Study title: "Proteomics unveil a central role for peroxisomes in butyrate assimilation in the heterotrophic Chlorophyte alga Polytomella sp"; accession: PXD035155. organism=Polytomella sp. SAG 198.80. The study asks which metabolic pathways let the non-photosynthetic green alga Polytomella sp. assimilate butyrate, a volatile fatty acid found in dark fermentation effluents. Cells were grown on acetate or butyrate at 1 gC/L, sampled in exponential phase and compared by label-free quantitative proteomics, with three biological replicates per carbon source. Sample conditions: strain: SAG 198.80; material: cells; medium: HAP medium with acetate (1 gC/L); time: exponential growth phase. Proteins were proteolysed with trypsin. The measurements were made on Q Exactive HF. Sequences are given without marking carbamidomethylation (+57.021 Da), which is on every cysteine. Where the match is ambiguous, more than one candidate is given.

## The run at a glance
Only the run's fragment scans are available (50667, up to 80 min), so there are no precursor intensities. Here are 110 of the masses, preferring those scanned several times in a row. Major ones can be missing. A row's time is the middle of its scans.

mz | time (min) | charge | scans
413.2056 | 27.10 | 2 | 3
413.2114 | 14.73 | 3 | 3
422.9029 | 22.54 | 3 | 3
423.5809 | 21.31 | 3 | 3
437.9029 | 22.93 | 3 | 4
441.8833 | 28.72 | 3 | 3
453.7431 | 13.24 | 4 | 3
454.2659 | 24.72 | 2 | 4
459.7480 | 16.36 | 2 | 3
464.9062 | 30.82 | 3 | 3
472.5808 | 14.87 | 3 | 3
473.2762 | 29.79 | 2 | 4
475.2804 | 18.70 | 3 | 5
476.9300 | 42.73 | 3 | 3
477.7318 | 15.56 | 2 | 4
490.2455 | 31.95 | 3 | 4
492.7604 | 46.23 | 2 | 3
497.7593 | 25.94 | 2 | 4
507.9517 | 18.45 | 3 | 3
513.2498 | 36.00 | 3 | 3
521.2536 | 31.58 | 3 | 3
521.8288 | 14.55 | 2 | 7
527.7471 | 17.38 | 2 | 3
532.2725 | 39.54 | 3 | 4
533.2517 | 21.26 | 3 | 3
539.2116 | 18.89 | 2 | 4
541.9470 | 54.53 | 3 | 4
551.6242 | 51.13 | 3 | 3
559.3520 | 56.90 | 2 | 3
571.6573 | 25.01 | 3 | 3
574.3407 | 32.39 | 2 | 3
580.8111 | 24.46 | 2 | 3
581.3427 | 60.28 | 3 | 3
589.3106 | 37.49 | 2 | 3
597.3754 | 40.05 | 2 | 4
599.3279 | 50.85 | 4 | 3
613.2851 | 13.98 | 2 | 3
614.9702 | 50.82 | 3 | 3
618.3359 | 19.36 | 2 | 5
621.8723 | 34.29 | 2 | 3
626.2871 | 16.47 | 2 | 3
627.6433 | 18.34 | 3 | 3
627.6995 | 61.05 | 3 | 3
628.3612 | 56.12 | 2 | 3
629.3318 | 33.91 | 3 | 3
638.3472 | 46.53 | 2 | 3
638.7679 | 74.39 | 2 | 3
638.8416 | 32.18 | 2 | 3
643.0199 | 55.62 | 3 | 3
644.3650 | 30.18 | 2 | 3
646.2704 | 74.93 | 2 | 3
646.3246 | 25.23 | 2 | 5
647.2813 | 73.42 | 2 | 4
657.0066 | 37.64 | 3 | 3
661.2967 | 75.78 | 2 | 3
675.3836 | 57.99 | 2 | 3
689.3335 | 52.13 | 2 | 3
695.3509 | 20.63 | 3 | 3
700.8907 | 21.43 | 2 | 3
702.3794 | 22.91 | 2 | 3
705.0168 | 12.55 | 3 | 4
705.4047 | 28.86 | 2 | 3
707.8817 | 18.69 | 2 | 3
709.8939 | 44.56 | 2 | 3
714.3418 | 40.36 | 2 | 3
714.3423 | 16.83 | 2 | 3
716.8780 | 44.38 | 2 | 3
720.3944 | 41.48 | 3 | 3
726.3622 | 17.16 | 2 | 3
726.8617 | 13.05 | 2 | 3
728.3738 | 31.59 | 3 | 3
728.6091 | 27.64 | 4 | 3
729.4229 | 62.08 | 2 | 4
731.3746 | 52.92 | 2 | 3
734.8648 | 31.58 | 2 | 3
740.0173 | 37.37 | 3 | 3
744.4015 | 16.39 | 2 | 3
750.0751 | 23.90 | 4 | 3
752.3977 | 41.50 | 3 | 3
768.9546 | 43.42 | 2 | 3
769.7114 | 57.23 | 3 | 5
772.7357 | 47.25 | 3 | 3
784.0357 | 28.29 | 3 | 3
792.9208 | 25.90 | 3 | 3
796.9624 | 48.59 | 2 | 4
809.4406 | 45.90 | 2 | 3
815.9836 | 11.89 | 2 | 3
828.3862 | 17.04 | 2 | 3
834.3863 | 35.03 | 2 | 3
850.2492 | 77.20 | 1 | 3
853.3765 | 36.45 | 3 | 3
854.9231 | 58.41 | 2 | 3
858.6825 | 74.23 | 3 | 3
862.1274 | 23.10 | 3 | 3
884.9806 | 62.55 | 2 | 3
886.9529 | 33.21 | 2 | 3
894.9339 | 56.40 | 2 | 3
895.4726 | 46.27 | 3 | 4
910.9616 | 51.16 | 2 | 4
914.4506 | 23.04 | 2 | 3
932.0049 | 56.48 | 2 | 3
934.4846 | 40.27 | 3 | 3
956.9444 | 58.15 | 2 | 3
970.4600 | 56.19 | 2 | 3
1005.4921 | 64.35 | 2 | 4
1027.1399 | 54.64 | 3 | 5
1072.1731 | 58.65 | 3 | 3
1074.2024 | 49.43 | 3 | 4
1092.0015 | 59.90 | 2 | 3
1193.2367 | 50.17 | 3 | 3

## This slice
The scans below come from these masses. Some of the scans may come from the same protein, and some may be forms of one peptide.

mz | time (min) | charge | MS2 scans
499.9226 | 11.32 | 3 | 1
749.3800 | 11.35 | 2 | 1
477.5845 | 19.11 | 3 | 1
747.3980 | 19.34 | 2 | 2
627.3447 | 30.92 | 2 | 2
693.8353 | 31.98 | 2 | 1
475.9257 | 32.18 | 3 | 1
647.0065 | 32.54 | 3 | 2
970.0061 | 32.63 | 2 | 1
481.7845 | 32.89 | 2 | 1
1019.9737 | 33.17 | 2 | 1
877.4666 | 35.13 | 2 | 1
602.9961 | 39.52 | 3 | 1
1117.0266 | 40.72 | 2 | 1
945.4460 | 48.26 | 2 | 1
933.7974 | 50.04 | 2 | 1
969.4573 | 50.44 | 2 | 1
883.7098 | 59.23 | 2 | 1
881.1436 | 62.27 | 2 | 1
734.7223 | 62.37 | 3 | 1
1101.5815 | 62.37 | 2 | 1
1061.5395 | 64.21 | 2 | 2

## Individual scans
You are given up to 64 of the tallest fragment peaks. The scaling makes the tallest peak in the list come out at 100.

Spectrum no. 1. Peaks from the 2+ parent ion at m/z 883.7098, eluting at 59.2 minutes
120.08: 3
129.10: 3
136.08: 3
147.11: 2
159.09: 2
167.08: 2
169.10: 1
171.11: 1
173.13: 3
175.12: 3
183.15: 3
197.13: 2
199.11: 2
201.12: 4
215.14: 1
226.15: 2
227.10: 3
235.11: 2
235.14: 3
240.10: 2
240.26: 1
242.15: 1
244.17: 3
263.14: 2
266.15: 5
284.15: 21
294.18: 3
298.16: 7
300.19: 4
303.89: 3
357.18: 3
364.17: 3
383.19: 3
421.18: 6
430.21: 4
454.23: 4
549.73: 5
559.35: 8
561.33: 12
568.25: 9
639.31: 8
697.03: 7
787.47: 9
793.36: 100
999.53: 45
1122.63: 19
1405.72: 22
Proposed peptide: no confident match

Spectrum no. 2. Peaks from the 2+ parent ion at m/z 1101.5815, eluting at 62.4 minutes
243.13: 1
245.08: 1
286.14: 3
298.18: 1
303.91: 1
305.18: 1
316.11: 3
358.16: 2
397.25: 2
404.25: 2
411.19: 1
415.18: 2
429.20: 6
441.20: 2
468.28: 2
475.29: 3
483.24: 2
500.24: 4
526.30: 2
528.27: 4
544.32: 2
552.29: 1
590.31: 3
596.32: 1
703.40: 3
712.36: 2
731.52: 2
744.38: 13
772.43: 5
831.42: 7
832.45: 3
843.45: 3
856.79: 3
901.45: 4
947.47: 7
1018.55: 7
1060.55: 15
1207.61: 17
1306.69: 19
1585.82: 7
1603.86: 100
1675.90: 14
Proposed peptide: VADELAPSIVFIDEIDAVGTK (prob. 99%)
Protein: 26S proteasome regulatory subunit 4 homolog (PPAR00522_LOCUS17456, A0A7S0VBW3, Polytomella parva)
Fragment ions:
- int EL, 243.13
- int DE, 245.08
- b3, 286.14
- int PSI, 298.18
- y3, 305.18
- int ADE, 316.11
- int DEL, 358.16
- int PSIV, 397.25
- y4, 404.25
- b4, 415.18
- int ADEL, 429.20
- y5, 475.29
- b5, 528.27
- y6, 590.31
- y7, 703.40
- y8, 832.45
- y9, 947.47
- y10, 1060.55
- y11, 1207.61
- y12, 1306.69
- y15-H2O, 1585.82
- y15, 1603.86

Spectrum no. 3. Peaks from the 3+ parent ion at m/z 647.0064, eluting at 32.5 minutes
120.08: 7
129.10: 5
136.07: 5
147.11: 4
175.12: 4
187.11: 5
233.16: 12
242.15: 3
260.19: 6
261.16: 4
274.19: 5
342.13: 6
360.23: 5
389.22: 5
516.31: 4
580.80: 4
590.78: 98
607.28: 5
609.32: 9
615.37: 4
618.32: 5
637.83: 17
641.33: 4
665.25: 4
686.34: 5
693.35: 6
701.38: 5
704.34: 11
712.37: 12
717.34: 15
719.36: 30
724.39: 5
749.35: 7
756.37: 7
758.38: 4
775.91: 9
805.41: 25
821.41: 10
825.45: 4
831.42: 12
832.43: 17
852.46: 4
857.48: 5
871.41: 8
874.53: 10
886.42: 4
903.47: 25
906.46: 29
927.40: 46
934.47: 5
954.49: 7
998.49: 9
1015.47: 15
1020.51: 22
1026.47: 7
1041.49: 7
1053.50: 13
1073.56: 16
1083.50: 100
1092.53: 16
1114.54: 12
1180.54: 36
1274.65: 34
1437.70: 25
Proposed peptide: FIQLYGGSGLAKDEAELK (prob. 99%)
Protein: Enoyl reductase (ER) domain-containing protein (PPAR00522_LOCUS9525, A0A7S0UZI6, Polytomella parva)
Fragment ions:
- immonium F, 120.08
- y1-H2O, 129.10
- immonium Y, 136.07
- y1, 147.11
- a2, 233.16
- int GLA, 242.15
- y2, 260.19
- b2, 261.16
- b3, 389.22
- y11++, 580.80
- y12++, 609.32
- y13++, 637.83
- precursor-NH3+++, 641.33
- y6-H2O, 686.34
- y6, 704.34
- y14++, 719.36
- y15++, 775.91
- y7, 832.43
- y8, 903.47
- y10, 1073.56
- y13, 1274.65
- y14, 1437.70

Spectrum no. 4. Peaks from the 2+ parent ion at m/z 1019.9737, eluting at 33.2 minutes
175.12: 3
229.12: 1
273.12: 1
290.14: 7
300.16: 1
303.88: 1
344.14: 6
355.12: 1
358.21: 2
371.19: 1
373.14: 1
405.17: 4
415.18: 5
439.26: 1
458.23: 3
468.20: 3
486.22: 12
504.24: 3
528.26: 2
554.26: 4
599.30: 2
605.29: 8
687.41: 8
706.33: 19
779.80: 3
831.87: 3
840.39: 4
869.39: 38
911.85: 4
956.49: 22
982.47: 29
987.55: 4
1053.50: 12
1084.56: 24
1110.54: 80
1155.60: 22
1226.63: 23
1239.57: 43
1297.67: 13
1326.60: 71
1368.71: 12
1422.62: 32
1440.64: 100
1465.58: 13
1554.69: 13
Proposed peptide: AAIDDLNSEGALYTTVDDR (prob. 99%)
Protein: Replication protein A C-terminal domain-containing protein (PPAR00522_LOCUS16418, A0A7S0VD95, Polytomella parva)
Fragment ions:
- y1, 175.12
- int ID, 229.12
- y2-NH3, 273.12
- y2, 290.14
- int AID, 300.16
- int IDD, 344.14
- b4, 371.19
- y3, 405.17
- int AIDD, 415.18
- b5-H2O, 468.20
- b5, 486.22
- y4, 504.24
- b6, 599.30
- y5, 605.29
- y6, 706.33
- y7, 869.39
- y8, 982.47
- y9, 1053.50
- y10, 1110.54
- y11, 1239.57
- y12, 1326.60
- y13-H2O, 1422.62
- y13, 1440.64

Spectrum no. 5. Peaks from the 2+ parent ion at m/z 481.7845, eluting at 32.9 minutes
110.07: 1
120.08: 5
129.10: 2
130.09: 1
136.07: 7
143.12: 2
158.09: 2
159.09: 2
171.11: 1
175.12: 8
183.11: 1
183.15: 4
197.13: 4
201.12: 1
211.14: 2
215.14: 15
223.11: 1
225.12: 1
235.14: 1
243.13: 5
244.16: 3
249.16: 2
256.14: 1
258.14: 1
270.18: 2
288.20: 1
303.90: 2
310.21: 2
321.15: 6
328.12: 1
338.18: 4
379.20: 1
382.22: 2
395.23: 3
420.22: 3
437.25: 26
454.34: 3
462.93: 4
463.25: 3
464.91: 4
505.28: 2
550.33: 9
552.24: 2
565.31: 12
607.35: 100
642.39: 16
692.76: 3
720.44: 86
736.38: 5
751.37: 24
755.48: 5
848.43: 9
Proposed peptide: ELLGIVYR (prob. 99%)
Protein: Uncharacterized protein (PPAR00522_LOCUS17296, A0A7S0YN44, Polytomella parva)
Fragment ions:
- immonium Y, 136.07
- int LG-CO, 143.12
- y1-NH3, 158.09
- int LG, 171.11
- y1, 175.12
- a2, 215.14
- b2-H2O, 225.12
- b2, 243.13
- int GIV, 270.18
- y2-NH3, 321.15
- y2, 338.18
- b4-H2O, 395.23
- y3-NH3, 420.22
- y3, 437.25
- y4, 550.33
- y5, 607.35
- y6, 720.44

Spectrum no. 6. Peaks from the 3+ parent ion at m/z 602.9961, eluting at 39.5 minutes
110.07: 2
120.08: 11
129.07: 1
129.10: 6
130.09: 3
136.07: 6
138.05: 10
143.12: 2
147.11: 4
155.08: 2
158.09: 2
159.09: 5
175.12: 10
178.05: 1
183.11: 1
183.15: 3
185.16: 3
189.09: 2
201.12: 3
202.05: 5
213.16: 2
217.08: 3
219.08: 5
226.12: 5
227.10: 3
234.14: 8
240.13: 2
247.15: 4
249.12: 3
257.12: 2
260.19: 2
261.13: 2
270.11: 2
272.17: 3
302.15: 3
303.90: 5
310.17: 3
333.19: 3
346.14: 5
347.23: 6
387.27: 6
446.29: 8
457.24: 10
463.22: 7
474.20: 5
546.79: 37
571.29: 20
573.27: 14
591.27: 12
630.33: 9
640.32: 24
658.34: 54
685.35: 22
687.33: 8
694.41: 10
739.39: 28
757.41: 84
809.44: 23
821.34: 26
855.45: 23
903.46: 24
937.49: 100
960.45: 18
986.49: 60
Proposed peptide: KEEALSVLGADTFVISK (prob. 99%)
Protein: Enoyl reductase (ER) domain-containing protein (PPAR00522_LOCUS9525, A0A7S0UZI6, Polytomella parva)
Fragment ions:
- immonium F, 120.08
- int GA, 129.07
- y1-H2O, 129.10
- y1-NH3, 130.09
- y1, 147.11
- int LS-H2O, 183.11
- int VL-CO, 185.16
- int DT-CO, 189.09
- int LS, 201.12
- int VL, 213.16
- int DT, 217.08
- y2, 234.14
- b2-H2O, 240.13
- int TF, 249.12
- y3, 347.23
- y4, 446.29
- int DTFV, 463.22
- b6-H2O, 640.32
- b6, 658.34
- y6, 694.41
- b7-H2O, 739.39
- b7, 757.41
- y7, 809.44
- y9, 937.49

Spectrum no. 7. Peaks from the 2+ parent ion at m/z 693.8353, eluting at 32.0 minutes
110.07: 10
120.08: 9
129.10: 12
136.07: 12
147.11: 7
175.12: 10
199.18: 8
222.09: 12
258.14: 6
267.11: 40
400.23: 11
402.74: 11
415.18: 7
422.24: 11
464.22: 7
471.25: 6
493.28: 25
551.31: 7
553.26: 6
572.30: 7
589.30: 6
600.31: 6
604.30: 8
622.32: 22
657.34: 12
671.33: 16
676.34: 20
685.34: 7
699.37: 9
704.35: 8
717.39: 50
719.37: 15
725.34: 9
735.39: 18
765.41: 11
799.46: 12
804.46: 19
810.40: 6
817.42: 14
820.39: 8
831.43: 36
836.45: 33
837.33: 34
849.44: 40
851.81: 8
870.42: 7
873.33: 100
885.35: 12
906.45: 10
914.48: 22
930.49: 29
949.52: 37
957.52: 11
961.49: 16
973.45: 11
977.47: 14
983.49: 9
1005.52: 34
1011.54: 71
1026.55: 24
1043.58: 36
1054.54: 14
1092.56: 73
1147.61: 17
Proposed peptide: MYSGVNLEAFQK (prob. 99%)
Protein: Histidinol dehydrogenase, chloroplastic (PPAR00522_LOCUS14327, A0A7S0V3R9, Polytomella parva)
Fragment ions:
- immonium F, 120.08
- y1-H2O, 129.10
- immonium Y, 136.07
- y1, 147.11
- y2-NH3, 258.14
- a2, 267.11
- y3, 422.24
- y4, 493.28
- y5-H2O, 604.30
- y5, 622.32
- precursor-NH3++, 685.34
- y6-H2O, 717.39
- y6, 735.39
- y7-H2O, 831.43
- y7, 849.44
- y8-H2O, 930.49
- y9, 1005.52
- y10, 1092.56

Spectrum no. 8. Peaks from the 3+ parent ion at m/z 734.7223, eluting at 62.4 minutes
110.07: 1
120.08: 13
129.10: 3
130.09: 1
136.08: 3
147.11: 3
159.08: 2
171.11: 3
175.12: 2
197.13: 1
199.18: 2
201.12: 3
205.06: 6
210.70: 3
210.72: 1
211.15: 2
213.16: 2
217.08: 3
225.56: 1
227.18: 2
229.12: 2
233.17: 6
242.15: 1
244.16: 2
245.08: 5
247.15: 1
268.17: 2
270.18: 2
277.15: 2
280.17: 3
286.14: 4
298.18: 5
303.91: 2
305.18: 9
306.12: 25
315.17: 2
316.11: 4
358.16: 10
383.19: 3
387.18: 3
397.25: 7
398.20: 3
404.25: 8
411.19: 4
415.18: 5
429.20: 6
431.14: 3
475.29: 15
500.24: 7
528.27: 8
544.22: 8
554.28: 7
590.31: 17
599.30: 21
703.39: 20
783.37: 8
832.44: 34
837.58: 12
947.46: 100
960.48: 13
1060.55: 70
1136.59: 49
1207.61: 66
The same neutral mass as scan 2, at another charge and at about the same time. Recurring here: that scan's y4, y5, y6, y7, y8, y9, y10 and y11.
Proposed peptide: VADELAPSIVFIDEIDAVGTK (prob. 99%)
Protein: 26S proteasome regulatory subunit 4 homolog (PPAR00522_LOCUS17456, A0A7S0VBW3, Polytomella parva)
Fragment ions:
- immonium F, 120.08
- y1-H2O, 129.10
- y1-NH3, 130.09
- y1, 147.11
- int GT, 159.08
- b2, 171.11
- int SI, 201.12
- int IV, 213.16
- int DE-CO, 217.08
- int ID, 229.12
- int DE, 245.08
- int PSI-H2O, 280.17
- b3, 286.14
- int PSI, 298.18
- y3, 305.18
- int ADE, 316.11
- a4, 387.18
- int PSIV, 397.25
- y4, 404.25
- b4, 415.18
- int ADEL, 429.20
- y5, 475.29
- b5, 528.27
- y6, 590.31
- b6, 599.30
- y7, 703.39
- b8, 783.37
- y8, 832.44
- y9, 947.46
- y10, 1060.55
- y11, 1207.61

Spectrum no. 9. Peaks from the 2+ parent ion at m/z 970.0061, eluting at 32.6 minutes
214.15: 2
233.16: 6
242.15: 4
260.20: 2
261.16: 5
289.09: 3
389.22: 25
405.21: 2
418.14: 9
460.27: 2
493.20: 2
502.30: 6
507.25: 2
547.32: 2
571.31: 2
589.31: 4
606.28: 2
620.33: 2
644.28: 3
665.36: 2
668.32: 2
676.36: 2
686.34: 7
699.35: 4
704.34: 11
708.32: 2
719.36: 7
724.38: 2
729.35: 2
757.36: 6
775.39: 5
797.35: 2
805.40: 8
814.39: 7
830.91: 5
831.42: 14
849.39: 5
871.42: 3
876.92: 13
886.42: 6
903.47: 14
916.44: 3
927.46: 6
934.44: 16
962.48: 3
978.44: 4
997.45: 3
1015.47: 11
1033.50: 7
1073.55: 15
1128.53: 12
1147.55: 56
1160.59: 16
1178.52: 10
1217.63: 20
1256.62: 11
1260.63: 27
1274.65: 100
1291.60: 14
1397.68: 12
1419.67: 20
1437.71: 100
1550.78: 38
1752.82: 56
The same neutral mass as scan 3, at another charge and at about the same time. The peaks in common include that scan's b2, b3, y2, y6, y8, y13, y14 and y14++.
Proposed peptide: FIQLYGGSGLAKDEAELK (prob. 99%)
Protein: Enoyl reductase (ER) domain-containing protein (PPAR00522_LOCUS9525, A0A7S0UZI6, Polytomella parva)
Fragment ions:
- int IQ-CO, 214.15
- a2, 233.16
- int IQ, 242.15
- y2, 260.20
- b2, 261.16
- b3, 389.22
- int QLY, 405.21
- y4, 460.27
- b4, 502.30
- y5, 589.31
- b5, 665.36
- y6, 704.34
- y14++, 719.36
- y8, 903.47
- y12, 1217.63
- y13, 1274.65
- y14, 1437.71
- b15, 1550.78

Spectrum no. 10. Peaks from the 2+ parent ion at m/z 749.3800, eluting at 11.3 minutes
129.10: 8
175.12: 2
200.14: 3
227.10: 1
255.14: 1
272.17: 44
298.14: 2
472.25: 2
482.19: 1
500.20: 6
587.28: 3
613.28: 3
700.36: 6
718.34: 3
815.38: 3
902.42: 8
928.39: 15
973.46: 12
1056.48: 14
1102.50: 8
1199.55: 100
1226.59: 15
Proposed peptide: VAKPEASDIAEDPR (prob. 99%)
Protein: Enoyl reductase (ER) domain-containing protein (PPAR00522_LOCUS9525, A0A7S0UZI6, Polytomella parva)
Fragment ions:
- y1, 175.12
- int AK, 200.14
- int PE, 227.10
- y2-NH3, 255.14
- y2, 272.17
- int PEA, 298.14
- int PEASD, 500.20
- y5, 587.28
- int PEASDI, 613.28
- y6, 700.36
- y8, 902.42
- y9, 973.46
- y10, 1102.50
- y11, 1199.55
- b12, 1226.59

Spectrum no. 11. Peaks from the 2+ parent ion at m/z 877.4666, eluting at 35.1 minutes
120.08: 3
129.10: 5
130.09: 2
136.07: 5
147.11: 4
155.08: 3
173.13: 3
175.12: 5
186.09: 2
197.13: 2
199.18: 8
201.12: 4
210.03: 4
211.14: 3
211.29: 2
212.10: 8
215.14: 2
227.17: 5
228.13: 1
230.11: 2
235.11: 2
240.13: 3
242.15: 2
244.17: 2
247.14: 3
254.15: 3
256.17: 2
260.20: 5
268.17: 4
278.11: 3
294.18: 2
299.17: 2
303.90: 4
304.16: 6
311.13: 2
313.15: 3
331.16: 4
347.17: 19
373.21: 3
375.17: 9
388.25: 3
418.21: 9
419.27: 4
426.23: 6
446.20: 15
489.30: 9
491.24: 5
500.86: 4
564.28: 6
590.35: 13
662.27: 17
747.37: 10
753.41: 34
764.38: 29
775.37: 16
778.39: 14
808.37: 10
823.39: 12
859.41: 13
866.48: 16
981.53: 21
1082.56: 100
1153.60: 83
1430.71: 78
Proposed peptide: IIPGGYATDIYTTQLK (prob. 99%)
Protein: Uncharacterized protein (PPAR00522_LOCUS17296, A0A7S0YN44, Polytomella parva)
Fragment ions:
- y1-H2O, 129.10
- y1-NH3, 130.09
- immonium Y, 136.07
- y1, 147.11
- int PG, 155.08
- a2, 199.18
- int IP, 211.14
- int PGG, 212.10
- b2, 227.17
- int TQ, 230.11
- int YA, 235.11
- int QL, 242.15
- y2, 260.20
- int IPG, 268.17
- int GGY, 278.11
- int TTQ-H2O, 313.15
- int TTQ, 331.16
- int PGGY, 375.17
- y3, 388.25
- int PGGYA, 446.20
- y4, 489.30
- y5, 590.35
- y6, 753.41
- y14++, 764.38
- y7, 866.48
- y8, 981.53
- y9, 1082.56
- y10, 1153.60
- y13, 1430.71

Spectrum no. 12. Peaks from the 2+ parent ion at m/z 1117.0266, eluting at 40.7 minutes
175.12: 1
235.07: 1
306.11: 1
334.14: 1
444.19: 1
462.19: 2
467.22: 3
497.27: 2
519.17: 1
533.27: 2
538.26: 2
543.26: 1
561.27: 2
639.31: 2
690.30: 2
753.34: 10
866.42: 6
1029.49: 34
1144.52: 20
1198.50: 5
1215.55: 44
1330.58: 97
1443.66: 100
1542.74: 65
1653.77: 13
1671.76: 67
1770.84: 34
Proposed peptide: GVASM[Oxidation]VEVIDADYINTAYER picked at isotope +1 (prob. 99%)
Protein: Enoyl reductase (ER) domain-containing protein (PPAR00522_LOCUS9525, A0A7S0UZI6, Polytomella parva)
Fragment ions:
- y1, 175.12
- int SM[Oxidation], 235.07
- int ASM[Oxidation], 306.11
- int SM[Oxidation]V, 334.14
- b5-H2O, 444.19
- b5, 462.19
- y3, 467.22
- b6-CH4SO, 497.27
- a6, 533.27
- y4, 538.26
- b6-H2O, 543.26
- b6, 561.27
- y5, 639.31
- b7, 690.30
- y6, 753.34
- y7, 866.42
- y8, 1029.49
- y9, 1144.52
- y10, 1215.55
- y11, 1330.58
- y12, 1443.66
- y13, 1542.74
- y14-H2O, 1653.77
- y14, 1671.76
- y15, 1770.84

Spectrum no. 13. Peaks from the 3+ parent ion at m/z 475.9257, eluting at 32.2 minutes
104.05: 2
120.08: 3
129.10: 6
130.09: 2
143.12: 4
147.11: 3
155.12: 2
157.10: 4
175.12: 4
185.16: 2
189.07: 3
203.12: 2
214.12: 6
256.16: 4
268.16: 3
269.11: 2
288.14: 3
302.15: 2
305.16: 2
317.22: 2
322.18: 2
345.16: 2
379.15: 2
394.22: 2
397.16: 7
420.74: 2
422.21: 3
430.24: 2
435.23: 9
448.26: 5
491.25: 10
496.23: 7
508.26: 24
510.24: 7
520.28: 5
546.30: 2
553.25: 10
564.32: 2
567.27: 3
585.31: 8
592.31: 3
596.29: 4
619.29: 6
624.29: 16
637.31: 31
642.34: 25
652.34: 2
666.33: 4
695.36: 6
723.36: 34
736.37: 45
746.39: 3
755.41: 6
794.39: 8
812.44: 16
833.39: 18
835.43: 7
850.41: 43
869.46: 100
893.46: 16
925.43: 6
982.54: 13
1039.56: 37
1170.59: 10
Proposed peptide: VGVMGLGGLGHMAVK (prob. 99%)
Protein: Enoyl reductase (ER) domain-containing protein (PPAR00522_LOCUS9525, A0A7S0UZI6, Polytomella parva)
Fragment ions:
- immonium M, 104.05
- a2, 129.10
- y1-NH3, 130.09
- y1, 147.11
- b2, 157.10
- int MG, 189.07
- b3, 256.16
- int HM, 269.11
- int GVM, 288.14
- int MGL, 302.15
- y3, 317.22
- int GVMG, 345.16
- int GHMA, 397.16
- y4-H2O, 430.24
- y9++, 435.23
- y4, 448.26
- y11++, 520.28
- y5, 585.31
- y6, 642.34
- y7, 755.41
- y8, 812.44
- y9, 869.46
- y10, 982.54
- y11, 1039.56
- y12, 1170.59

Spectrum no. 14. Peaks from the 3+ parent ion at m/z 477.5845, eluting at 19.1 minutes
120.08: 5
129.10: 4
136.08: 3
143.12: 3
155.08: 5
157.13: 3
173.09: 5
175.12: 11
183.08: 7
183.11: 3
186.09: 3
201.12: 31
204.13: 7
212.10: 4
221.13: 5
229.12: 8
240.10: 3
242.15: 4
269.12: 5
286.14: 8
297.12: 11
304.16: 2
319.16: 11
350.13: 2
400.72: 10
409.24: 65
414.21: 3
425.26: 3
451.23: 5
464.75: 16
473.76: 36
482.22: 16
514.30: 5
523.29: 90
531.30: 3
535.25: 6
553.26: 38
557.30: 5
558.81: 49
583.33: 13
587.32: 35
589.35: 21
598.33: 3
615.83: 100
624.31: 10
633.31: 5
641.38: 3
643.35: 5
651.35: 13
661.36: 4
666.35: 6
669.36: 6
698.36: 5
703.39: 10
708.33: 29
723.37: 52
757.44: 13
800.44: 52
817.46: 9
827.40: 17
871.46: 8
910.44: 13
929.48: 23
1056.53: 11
Proposed peptide: EAGGAVEPLRFER (prob. 99%)
Protein: Enoyl reductase (ER) domain-containing protein (PPAR00522_LOCUS9525, A0A7S0UZI6, Polytomella parva)
Fragment ions:
- immonium F, 120.08
- a2, 173.09
- y1, 175.12
- b2-H2O, 183.08
- int AGG, 186.09
- int VE-CO, 201.12
- int VE, 229.12
- b3-H2O, 240.10
- b4-H2O, 297.12
- y6-NH3++, 400.72
- y6++, 409.24
- y3, 451.23
- y7-H2O++, 464.75
- y7++, 473.76
- y8++, 523.29
- y9++, 558.81
- y10++, 587.32
- y11++, 615.83
- int PLRFE, 643.35
- y12++, 651.35
- y5-NH3, 703.39
- y6-NH3, 800.44
- y6, 817.46
- y7-NH3, 929.48

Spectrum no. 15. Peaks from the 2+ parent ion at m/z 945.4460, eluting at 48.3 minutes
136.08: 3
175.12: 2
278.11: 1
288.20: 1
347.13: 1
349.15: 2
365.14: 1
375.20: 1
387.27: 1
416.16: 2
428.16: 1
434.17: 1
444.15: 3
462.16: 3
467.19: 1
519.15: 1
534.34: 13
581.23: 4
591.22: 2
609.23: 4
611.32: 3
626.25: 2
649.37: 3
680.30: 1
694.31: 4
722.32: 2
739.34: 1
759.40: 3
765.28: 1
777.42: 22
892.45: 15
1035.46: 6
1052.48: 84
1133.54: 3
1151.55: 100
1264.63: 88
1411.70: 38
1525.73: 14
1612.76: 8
Proposed peptide: GGYSNFLVCDQDFVLR (prob. 99%)
Protein: Enoyl reductase (ER) domain-containing protein (PPAR00522_LOCUS9525, A0A7S0UZI6, Polytomella parva)
Fragment ions:
- immonium Y, 136.08
- y1, 175.12
- b3, 278.11
- y2, 288.20
- b4-H2O, 347.13
- int SNF, 349.15
- b4, 365.14
- int NFL, 375.20
- y3, 387.27
- b5-NH3, 462.16
- int CDQD, 519.15
- y4, 534.34
- b6-NH3, 609.23
- b6, 626.25
- y5, 649.37
- b7-NH3, 722.32
- b7, 739.34
- y6, 777.42
- y7, 892.45
- y8-NH3, 1035.46
- y8, 1052.48
- y9-H2O, 1133.54
- y9, 1151.55
- y10, 1264.63
- y11, 1411.70
- y12, 1525.73

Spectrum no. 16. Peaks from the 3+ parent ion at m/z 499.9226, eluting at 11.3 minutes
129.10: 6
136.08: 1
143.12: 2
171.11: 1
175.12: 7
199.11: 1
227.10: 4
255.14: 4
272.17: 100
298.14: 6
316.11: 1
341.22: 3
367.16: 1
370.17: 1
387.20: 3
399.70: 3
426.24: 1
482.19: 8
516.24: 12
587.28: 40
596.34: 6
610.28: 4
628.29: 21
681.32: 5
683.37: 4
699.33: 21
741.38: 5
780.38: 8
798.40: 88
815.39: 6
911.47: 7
Same neutral mass as scan 10, in a different charge state and at about the same time. Shared peaks include that scan's y1, y2 and y5.
Proposed peptide: VAKPEASDIAEDPR (prob. 99%)
Protein: Enoyl reductase (ER) domain-containing protein (PPAR00522_LOCUS9525, A0A7S0UZI6, Polytomella parva)
Fragment ions:
- a2, 143.12
- b2, 171.11
- y1, 175.12
- int PE-CO, 199.11
- int PE, 227.10
- y2-NH3, 255.14
- y2, 272.17
- int PEA, 298.14
- int AED, 316.11
- y3-NH3, 370.17
- y3, 387.20
- b8++, 399.70
- int AKPE, 426.24
- y4, 516.24
- y5, 587.28
- b6, 596.34
- b7, 683.37
- b8-H2O, 780.38
- b8, 798.40
- y7, 815.39
- b9, 911.47

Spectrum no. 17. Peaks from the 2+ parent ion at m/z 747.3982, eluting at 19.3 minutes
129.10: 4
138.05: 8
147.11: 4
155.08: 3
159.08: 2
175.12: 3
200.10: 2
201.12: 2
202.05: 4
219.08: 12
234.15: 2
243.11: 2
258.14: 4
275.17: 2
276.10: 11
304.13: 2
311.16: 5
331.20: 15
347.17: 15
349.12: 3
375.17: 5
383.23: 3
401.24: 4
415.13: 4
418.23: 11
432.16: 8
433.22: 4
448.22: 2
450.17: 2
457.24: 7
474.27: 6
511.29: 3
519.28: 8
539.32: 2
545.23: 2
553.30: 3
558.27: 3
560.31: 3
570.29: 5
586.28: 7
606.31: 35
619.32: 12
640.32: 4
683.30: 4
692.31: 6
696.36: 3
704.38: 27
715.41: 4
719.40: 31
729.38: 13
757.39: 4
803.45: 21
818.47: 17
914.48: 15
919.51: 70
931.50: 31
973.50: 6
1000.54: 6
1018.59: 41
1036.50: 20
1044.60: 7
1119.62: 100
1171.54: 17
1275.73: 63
Proposed peptide: AM[Oxidation]GVTVTVISTSPSK (prob. 99%)
Protein: Enoyl reductase (ER) domain-containing protein (PPAR00522_LOCUS9525, A0A7S0UZI6, Polytomella parva)
Fragment ions:
- y1-H2O, 129.10
- y1, 147.11
- b2-CH4SO, 155.08
- int VT, 201.12
- b2, 219.08
- y2, 234.15
- int GVT, 258.14
- b3, 276.10
- int M[Oxidation]GV, 304.13
- y3, 331.20
- a4, 347.17
- b4, 375.17
- int VTVT, 401.24
- y4, 418.23
- b6-CH4SO, 511.29
- y5, 519.28
- y6, 606.31
- y7, 719.40
- b8-H2O, 757.39
- y8, 818.47
- y9, 919.51
- y10, 1018.59
- y11, 1119.62
- y13, 1275.73

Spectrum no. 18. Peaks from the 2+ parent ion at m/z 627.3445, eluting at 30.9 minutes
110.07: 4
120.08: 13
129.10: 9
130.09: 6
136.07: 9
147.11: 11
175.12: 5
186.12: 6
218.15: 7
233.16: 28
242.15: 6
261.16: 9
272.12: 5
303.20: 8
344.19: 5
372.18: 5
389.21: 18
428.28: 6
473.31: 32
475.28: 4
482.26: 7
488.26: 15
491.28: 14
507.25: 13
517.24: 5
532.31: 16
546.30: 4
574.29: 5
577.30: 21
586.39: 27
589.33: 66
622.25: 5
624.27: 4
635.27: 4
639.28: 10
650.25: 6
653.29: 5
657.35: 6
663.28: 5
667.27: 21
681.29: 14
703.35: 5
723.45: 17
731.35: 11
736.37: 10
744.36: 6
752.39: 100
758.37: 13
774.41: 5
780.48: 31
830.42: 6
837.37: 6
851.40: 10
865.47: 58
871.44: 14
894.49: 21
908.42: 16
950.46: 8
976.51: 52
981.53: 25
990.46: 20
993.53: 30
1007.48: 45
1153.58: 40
Relative to scan 3, the neutral mass is about 685.32 Da lighter. The peaks in common include scan 3's b2, b3 and y1. Moved by the same mass: scan 3's y8 to 218.15 (y2 here), y13 to 589.33 (y7 here), y14 to 752.39 (y8 here).
Proposed peptide: FIQLYGGSGLAK (prob. 99%)
Protein: Enoyl reductase (ER) domain-containing protein (PPAR00522_LOCUS9525, A0A7S0UZI6, Polytomella parva)
Fragment ions:
- immonium F, 120.08
- y1-H2O, 129.10
- y1-NH3, 130.09
- immonium Y, 136.07
- y1, 147.11
- y2, 218.15
- a2, 233.16
- int IQ, 242.15
- b2, 261.16
- b3-NH3, 372.18
- b3, 389.21
- y5, 475.28
- y10-H2O++, 488.26
- y6, 532.31
- y7, 589.33
- y8, 752.39
- y9, 865.47
- y10-NH3, 976.51
- y10, 993.53

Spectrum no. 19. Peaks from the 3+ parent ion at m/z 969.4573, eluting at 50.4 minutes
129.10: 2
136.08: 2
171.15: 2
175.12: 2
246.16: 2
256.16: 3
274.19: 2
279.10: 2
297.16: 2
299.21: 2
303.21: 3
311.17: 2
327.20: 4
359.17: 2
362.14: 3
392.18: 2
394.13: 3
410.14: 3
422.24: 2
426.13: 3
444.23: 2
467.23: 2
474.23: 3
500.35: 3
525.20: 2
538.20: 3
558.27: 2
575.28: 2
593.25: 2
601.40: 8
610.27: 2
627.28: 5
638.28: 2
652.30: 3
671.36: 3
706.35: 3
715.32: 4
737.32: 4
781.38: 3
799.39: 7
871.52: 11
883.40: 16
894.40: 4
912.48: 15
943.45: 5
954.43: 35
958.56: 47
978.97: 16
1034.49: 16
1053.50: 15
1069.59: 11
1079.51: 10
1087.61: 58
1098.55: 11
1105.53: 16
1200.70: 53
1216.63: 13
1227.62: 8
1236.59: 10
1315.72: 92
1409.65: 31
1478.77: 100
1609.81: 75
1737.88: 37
Proposed peptide: VM[Oxidation]DYLLLEEEFVNNQVAGAQHEDAR (prob. 90%)
Protein: 26S proteasome regulatory subunit 4 homolog (PPAR00522_LOCUS17456, A0A7S0VBW3, Polytomella parva)
Fragment ions:
- immonium Y, 136.08
- y1, 175.12
- y2, 246.16
- b3, 362.14
- b4, 525.20
- y5, 627.28
- b5, 638.28
- y6-H2O, 737.32
- y8, 883.40
- y9, 954.43
- y10, 1053.50
- y13, 1409.65

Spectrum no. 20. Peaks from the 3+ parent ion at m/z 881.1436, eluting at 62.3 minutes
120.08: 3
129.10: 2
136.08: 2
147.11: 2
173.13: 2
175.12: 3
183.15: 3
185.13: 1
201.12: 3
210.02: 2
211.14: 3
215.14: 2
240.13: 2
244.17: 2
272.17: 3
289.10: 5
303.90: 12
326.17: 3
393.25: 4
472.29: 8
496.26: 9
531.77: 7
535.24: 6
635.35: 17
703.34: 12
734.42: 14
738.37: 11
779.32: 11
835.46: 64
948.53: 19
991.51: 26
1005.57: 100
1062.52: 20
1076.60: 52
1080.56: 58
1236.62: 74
Proposed peptide: IPDSLPLDASAPLLCAGITVYSPIR picked at isotope +2 (prob. 90%)
Protein: Enoyl reductase (ER) domain-containing protein (PPAR00522_LOCUS9525, A0A7S0UZI6, Polytomella parva)
Fragment ions:
- immonium Y, 136.08
- int SL-CO, 173.13
- y1, 175.12
- a2, 183.15
- int SL, 201.12
- b2, 211.14
- int IT, 215.14
- int CAG, 289.10
- b3, 326.17
- y4, 472.29
- y5, 635.35
- y6, 734.42
- y7, 835.46
- b10-H2O, 991.51
- y9, 1005.57
- y10, 1076.60
- b11, 1080.56
- y11, 1236.62

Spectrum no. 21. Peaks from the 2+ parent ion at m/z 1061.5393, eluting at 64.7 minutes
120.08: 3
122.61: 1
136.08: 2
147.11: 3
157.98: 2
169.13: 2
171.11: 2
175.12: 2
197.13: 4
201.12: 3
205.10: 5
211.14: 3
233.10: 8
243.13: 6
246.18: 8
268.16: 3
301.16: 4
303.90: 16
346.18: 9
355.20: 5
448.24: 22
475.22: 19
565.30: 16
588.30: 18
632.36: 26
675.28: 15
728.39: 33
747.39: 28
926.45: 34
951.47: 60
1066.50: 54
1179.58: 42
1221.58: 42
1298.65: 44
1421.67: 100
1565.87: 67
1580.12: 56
Proposed peptide: TMLELLNQLDGFDAISDVK (prob. 99%)
Protein: 26S proteasome regulatory subunit 4 homolog (PPAR00522_LOCUS17456, A0A7S0VBW3, Polytomella parva)
Fragment ions:
- immonium F, 120.08
- y1, 147.11
- int IS, 201.12
- a2, 205.10
- b2, 233.10
- int LE, 243.13
- y2, 246.18
- b3, 346.18
- y4, 448.24
- b4, 475.22
- b5, 588.30
- y6, 632.36
- y7, 747.39
- b8-NH3, 926.45
- y9, 951.47
- y10, 1066.50
- y11, 1179.58
- y13, 1421.67

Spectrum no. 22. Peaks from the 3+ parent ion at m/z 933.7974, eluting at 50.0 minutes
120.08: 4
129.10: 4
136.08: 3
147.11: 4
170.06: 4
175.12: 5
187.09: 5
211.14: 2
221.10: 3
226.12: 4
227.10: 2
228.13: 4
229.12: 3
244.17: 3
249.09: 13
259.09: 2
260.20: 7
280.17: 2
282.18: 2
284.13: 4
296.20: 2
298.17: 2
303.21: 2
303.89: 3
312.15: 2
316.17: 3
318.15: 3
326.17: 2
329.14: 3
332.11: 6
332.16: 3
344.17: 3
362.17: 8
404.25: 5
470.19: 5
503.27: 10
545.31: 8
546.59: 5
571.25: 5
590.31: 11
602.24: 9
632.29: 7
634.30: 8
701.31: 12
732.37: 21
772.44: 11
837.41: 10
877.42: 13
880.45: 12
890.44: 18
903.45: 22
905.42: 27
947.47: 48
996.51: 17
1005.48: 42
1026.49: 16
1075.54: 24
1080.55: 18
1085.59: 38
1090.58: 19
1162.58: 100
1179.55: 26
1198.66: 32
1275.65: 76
Proposed peptide: M[Oxidation]TLSEDVNLEEFVLSKDELSGADIK picked at isotope +1 (prob. 85%) / M[Oxidation]TLSEDVN[Deamidated]LEEFVLSKDELSGADIK (prob. 5%)
The 1 Da shift has two readings: isotope or deamidation.
Protein: 26S proteasome regulatory subunit 4 homolog (PPAR00522_LOCUS17456, A0A7S0VBW3, Polytomella parva)
Fragment ions for the leading candidate:
- immonium F, 120.08
- y1-H2O, 129.10
- y1, 147.11
- a2, 221.10
- b2, 249.09
- y2, 260.20
- b3-CH4SO, 298.17
- int DVN, 329.14
- b3-H2O, 344.17
- b3, 362.17
- y6, 590.31
- y16++, 890.44
- y9, 947.47
- y10, 1075.54
- y11, 1162.58
- y12, 1275.65

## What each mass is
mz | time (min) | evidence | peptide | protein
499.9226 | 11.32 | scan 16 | VAKPEASDIAEDPR | Enoyl reductase (ER) domain-containing protein (A0A7S0UZI6)
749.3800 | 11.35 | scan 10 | VAKPEASDIAEDPR | Enoyl reductase (ER) domain-containing protein (A0A7S0UZI6)
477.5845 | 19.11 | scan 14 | EAGGAVEPLRFER | Enoyl reductase (ER) domain-containing protein (A0A7S0UZI6)
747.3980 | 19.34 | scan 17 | AM[Oxidation]GVTVTVISTSPSK | Enoyl reductase (ER) domain-containing protein (A0A7S0UZI6)
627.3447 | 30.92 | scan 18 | FIQLYGGSGLAK | Enoyl reductase (ER) domain-containing protein (A0A7S0UZI6)
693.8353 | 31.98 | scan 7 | MYSGVNLEAFQK | Histidinol dehydrogenase, chloroplastic (A0A7S0V3R9)
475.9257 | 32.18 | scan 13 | VGVMGLGGLGHMAVK | Enoyl reductase (ER) domain-containing protein (A0A7S0UZI6)
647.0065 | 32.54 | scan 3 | FIQLYGGSGLAKDEAELK | Enoyl reductase (ER) domain-containing protein (A0A7S0UZI6)
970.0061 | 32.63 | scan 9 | FIQLYGGSGLAKDEAELK | Enoyl reductase (ER) domain-containing protein (A0A7S0UZI6)
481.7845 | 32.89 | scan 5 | ELLGIVYR | Uncharacterized protein (A0A7S0YN44)
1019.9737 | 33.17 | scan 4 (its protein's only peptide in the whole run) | AAIDDLNSEGALYTTVDDR | Replication protein A C-terminal domain-containing protein (A0A7S0VD95) (rests on one peptide)
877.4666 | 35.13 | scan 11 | IIPGGYATDIYTTQLK | Uncharacterized protein (A0A7S0YN44)
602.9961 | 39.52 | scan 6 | KEEALSVLGADTFVISK | Enoyl reductase (ER) domain-containing protein (A0A7S0UZI6)
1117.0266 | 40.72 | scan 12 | GVASM[Oxidation]VEVIDADYINTAYER picked at isotope +1 | Enoyl reductase (ER) domain-containing protein (A0A7S0UZI6)
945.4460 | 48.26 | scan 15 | GGYSNFLVCDQDFVLR | Enoyl reductase (ER) domain-containing protein (A0A7S0UZI6)
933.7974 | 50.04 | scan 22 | M[Oxidation]TLSEDVNLEEFVLSKDELSGADIK picked at isotope +1 | 26S proteasome regulatory subunit 4 homolog (A0A7S0VBW3)
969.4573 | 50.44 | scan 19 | VM[Oxidation]DYLLLEEEFVNNQVAGAQHEDAR | 26S proteasome regulatory subunit 4 homolog (A0A7S0VBW3)
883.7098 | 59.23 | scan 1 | unknown | -
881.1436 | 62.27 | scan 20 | IPDSLPLDASAPLLCAGITVYSPIR picked at isotope +2 | Enoyl reductase (ER) domain-containing protein (A0A7S0UZI6)
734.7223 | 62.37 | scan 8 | VADELAPSIVFIDEIDAVGTK | 26S proteasome regulatory subunit 4 homolog (A0A7S0VBW3)
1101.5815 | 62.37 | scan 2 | VADELAPSIVFIDEIDAVGTK | 26S proteasome regulatory subunit 4 homolog (A0A7S0VBW3)
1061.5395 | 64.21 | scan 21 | TMLELLNQLDGFDAISDVK | 26S proteasome regulatory subunit 4 homolog (A0A7S0VBW3)

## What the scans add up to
- Scans 2, 8, 19, 21 and 22: 4 peptides of 26S proteasome regulatory subunit 4 homolog (PPAR00522_LOCUS17456, A0A7S0VBW3, Polytomella parva). These scans cover residues 71-95, 276-296, 311-329 and 375-399 of its 443 residues.
- Scans 3, 6, 9, 10, 12, 13, 14, 15, 16, 17, 18 and 20: 10 peptides of Enoyl reductase (ER) domain-containing protein (PPAR00522_LOCUS9525, A0A7S0UZI6, Polytomella parva). These scans cover residues 6-19, 43-60, 89-101, 206-246, 257-271, 275-306 and 390-409 of its 429 residues.
- Scans 5 and 11: 2 peptides of Uncharacterized protein (PPAR00522_LOCUS17296, A0A7S0YN44, Polytomella parva). These scans cover residues 42-49 and 136-151 of its 239 residues.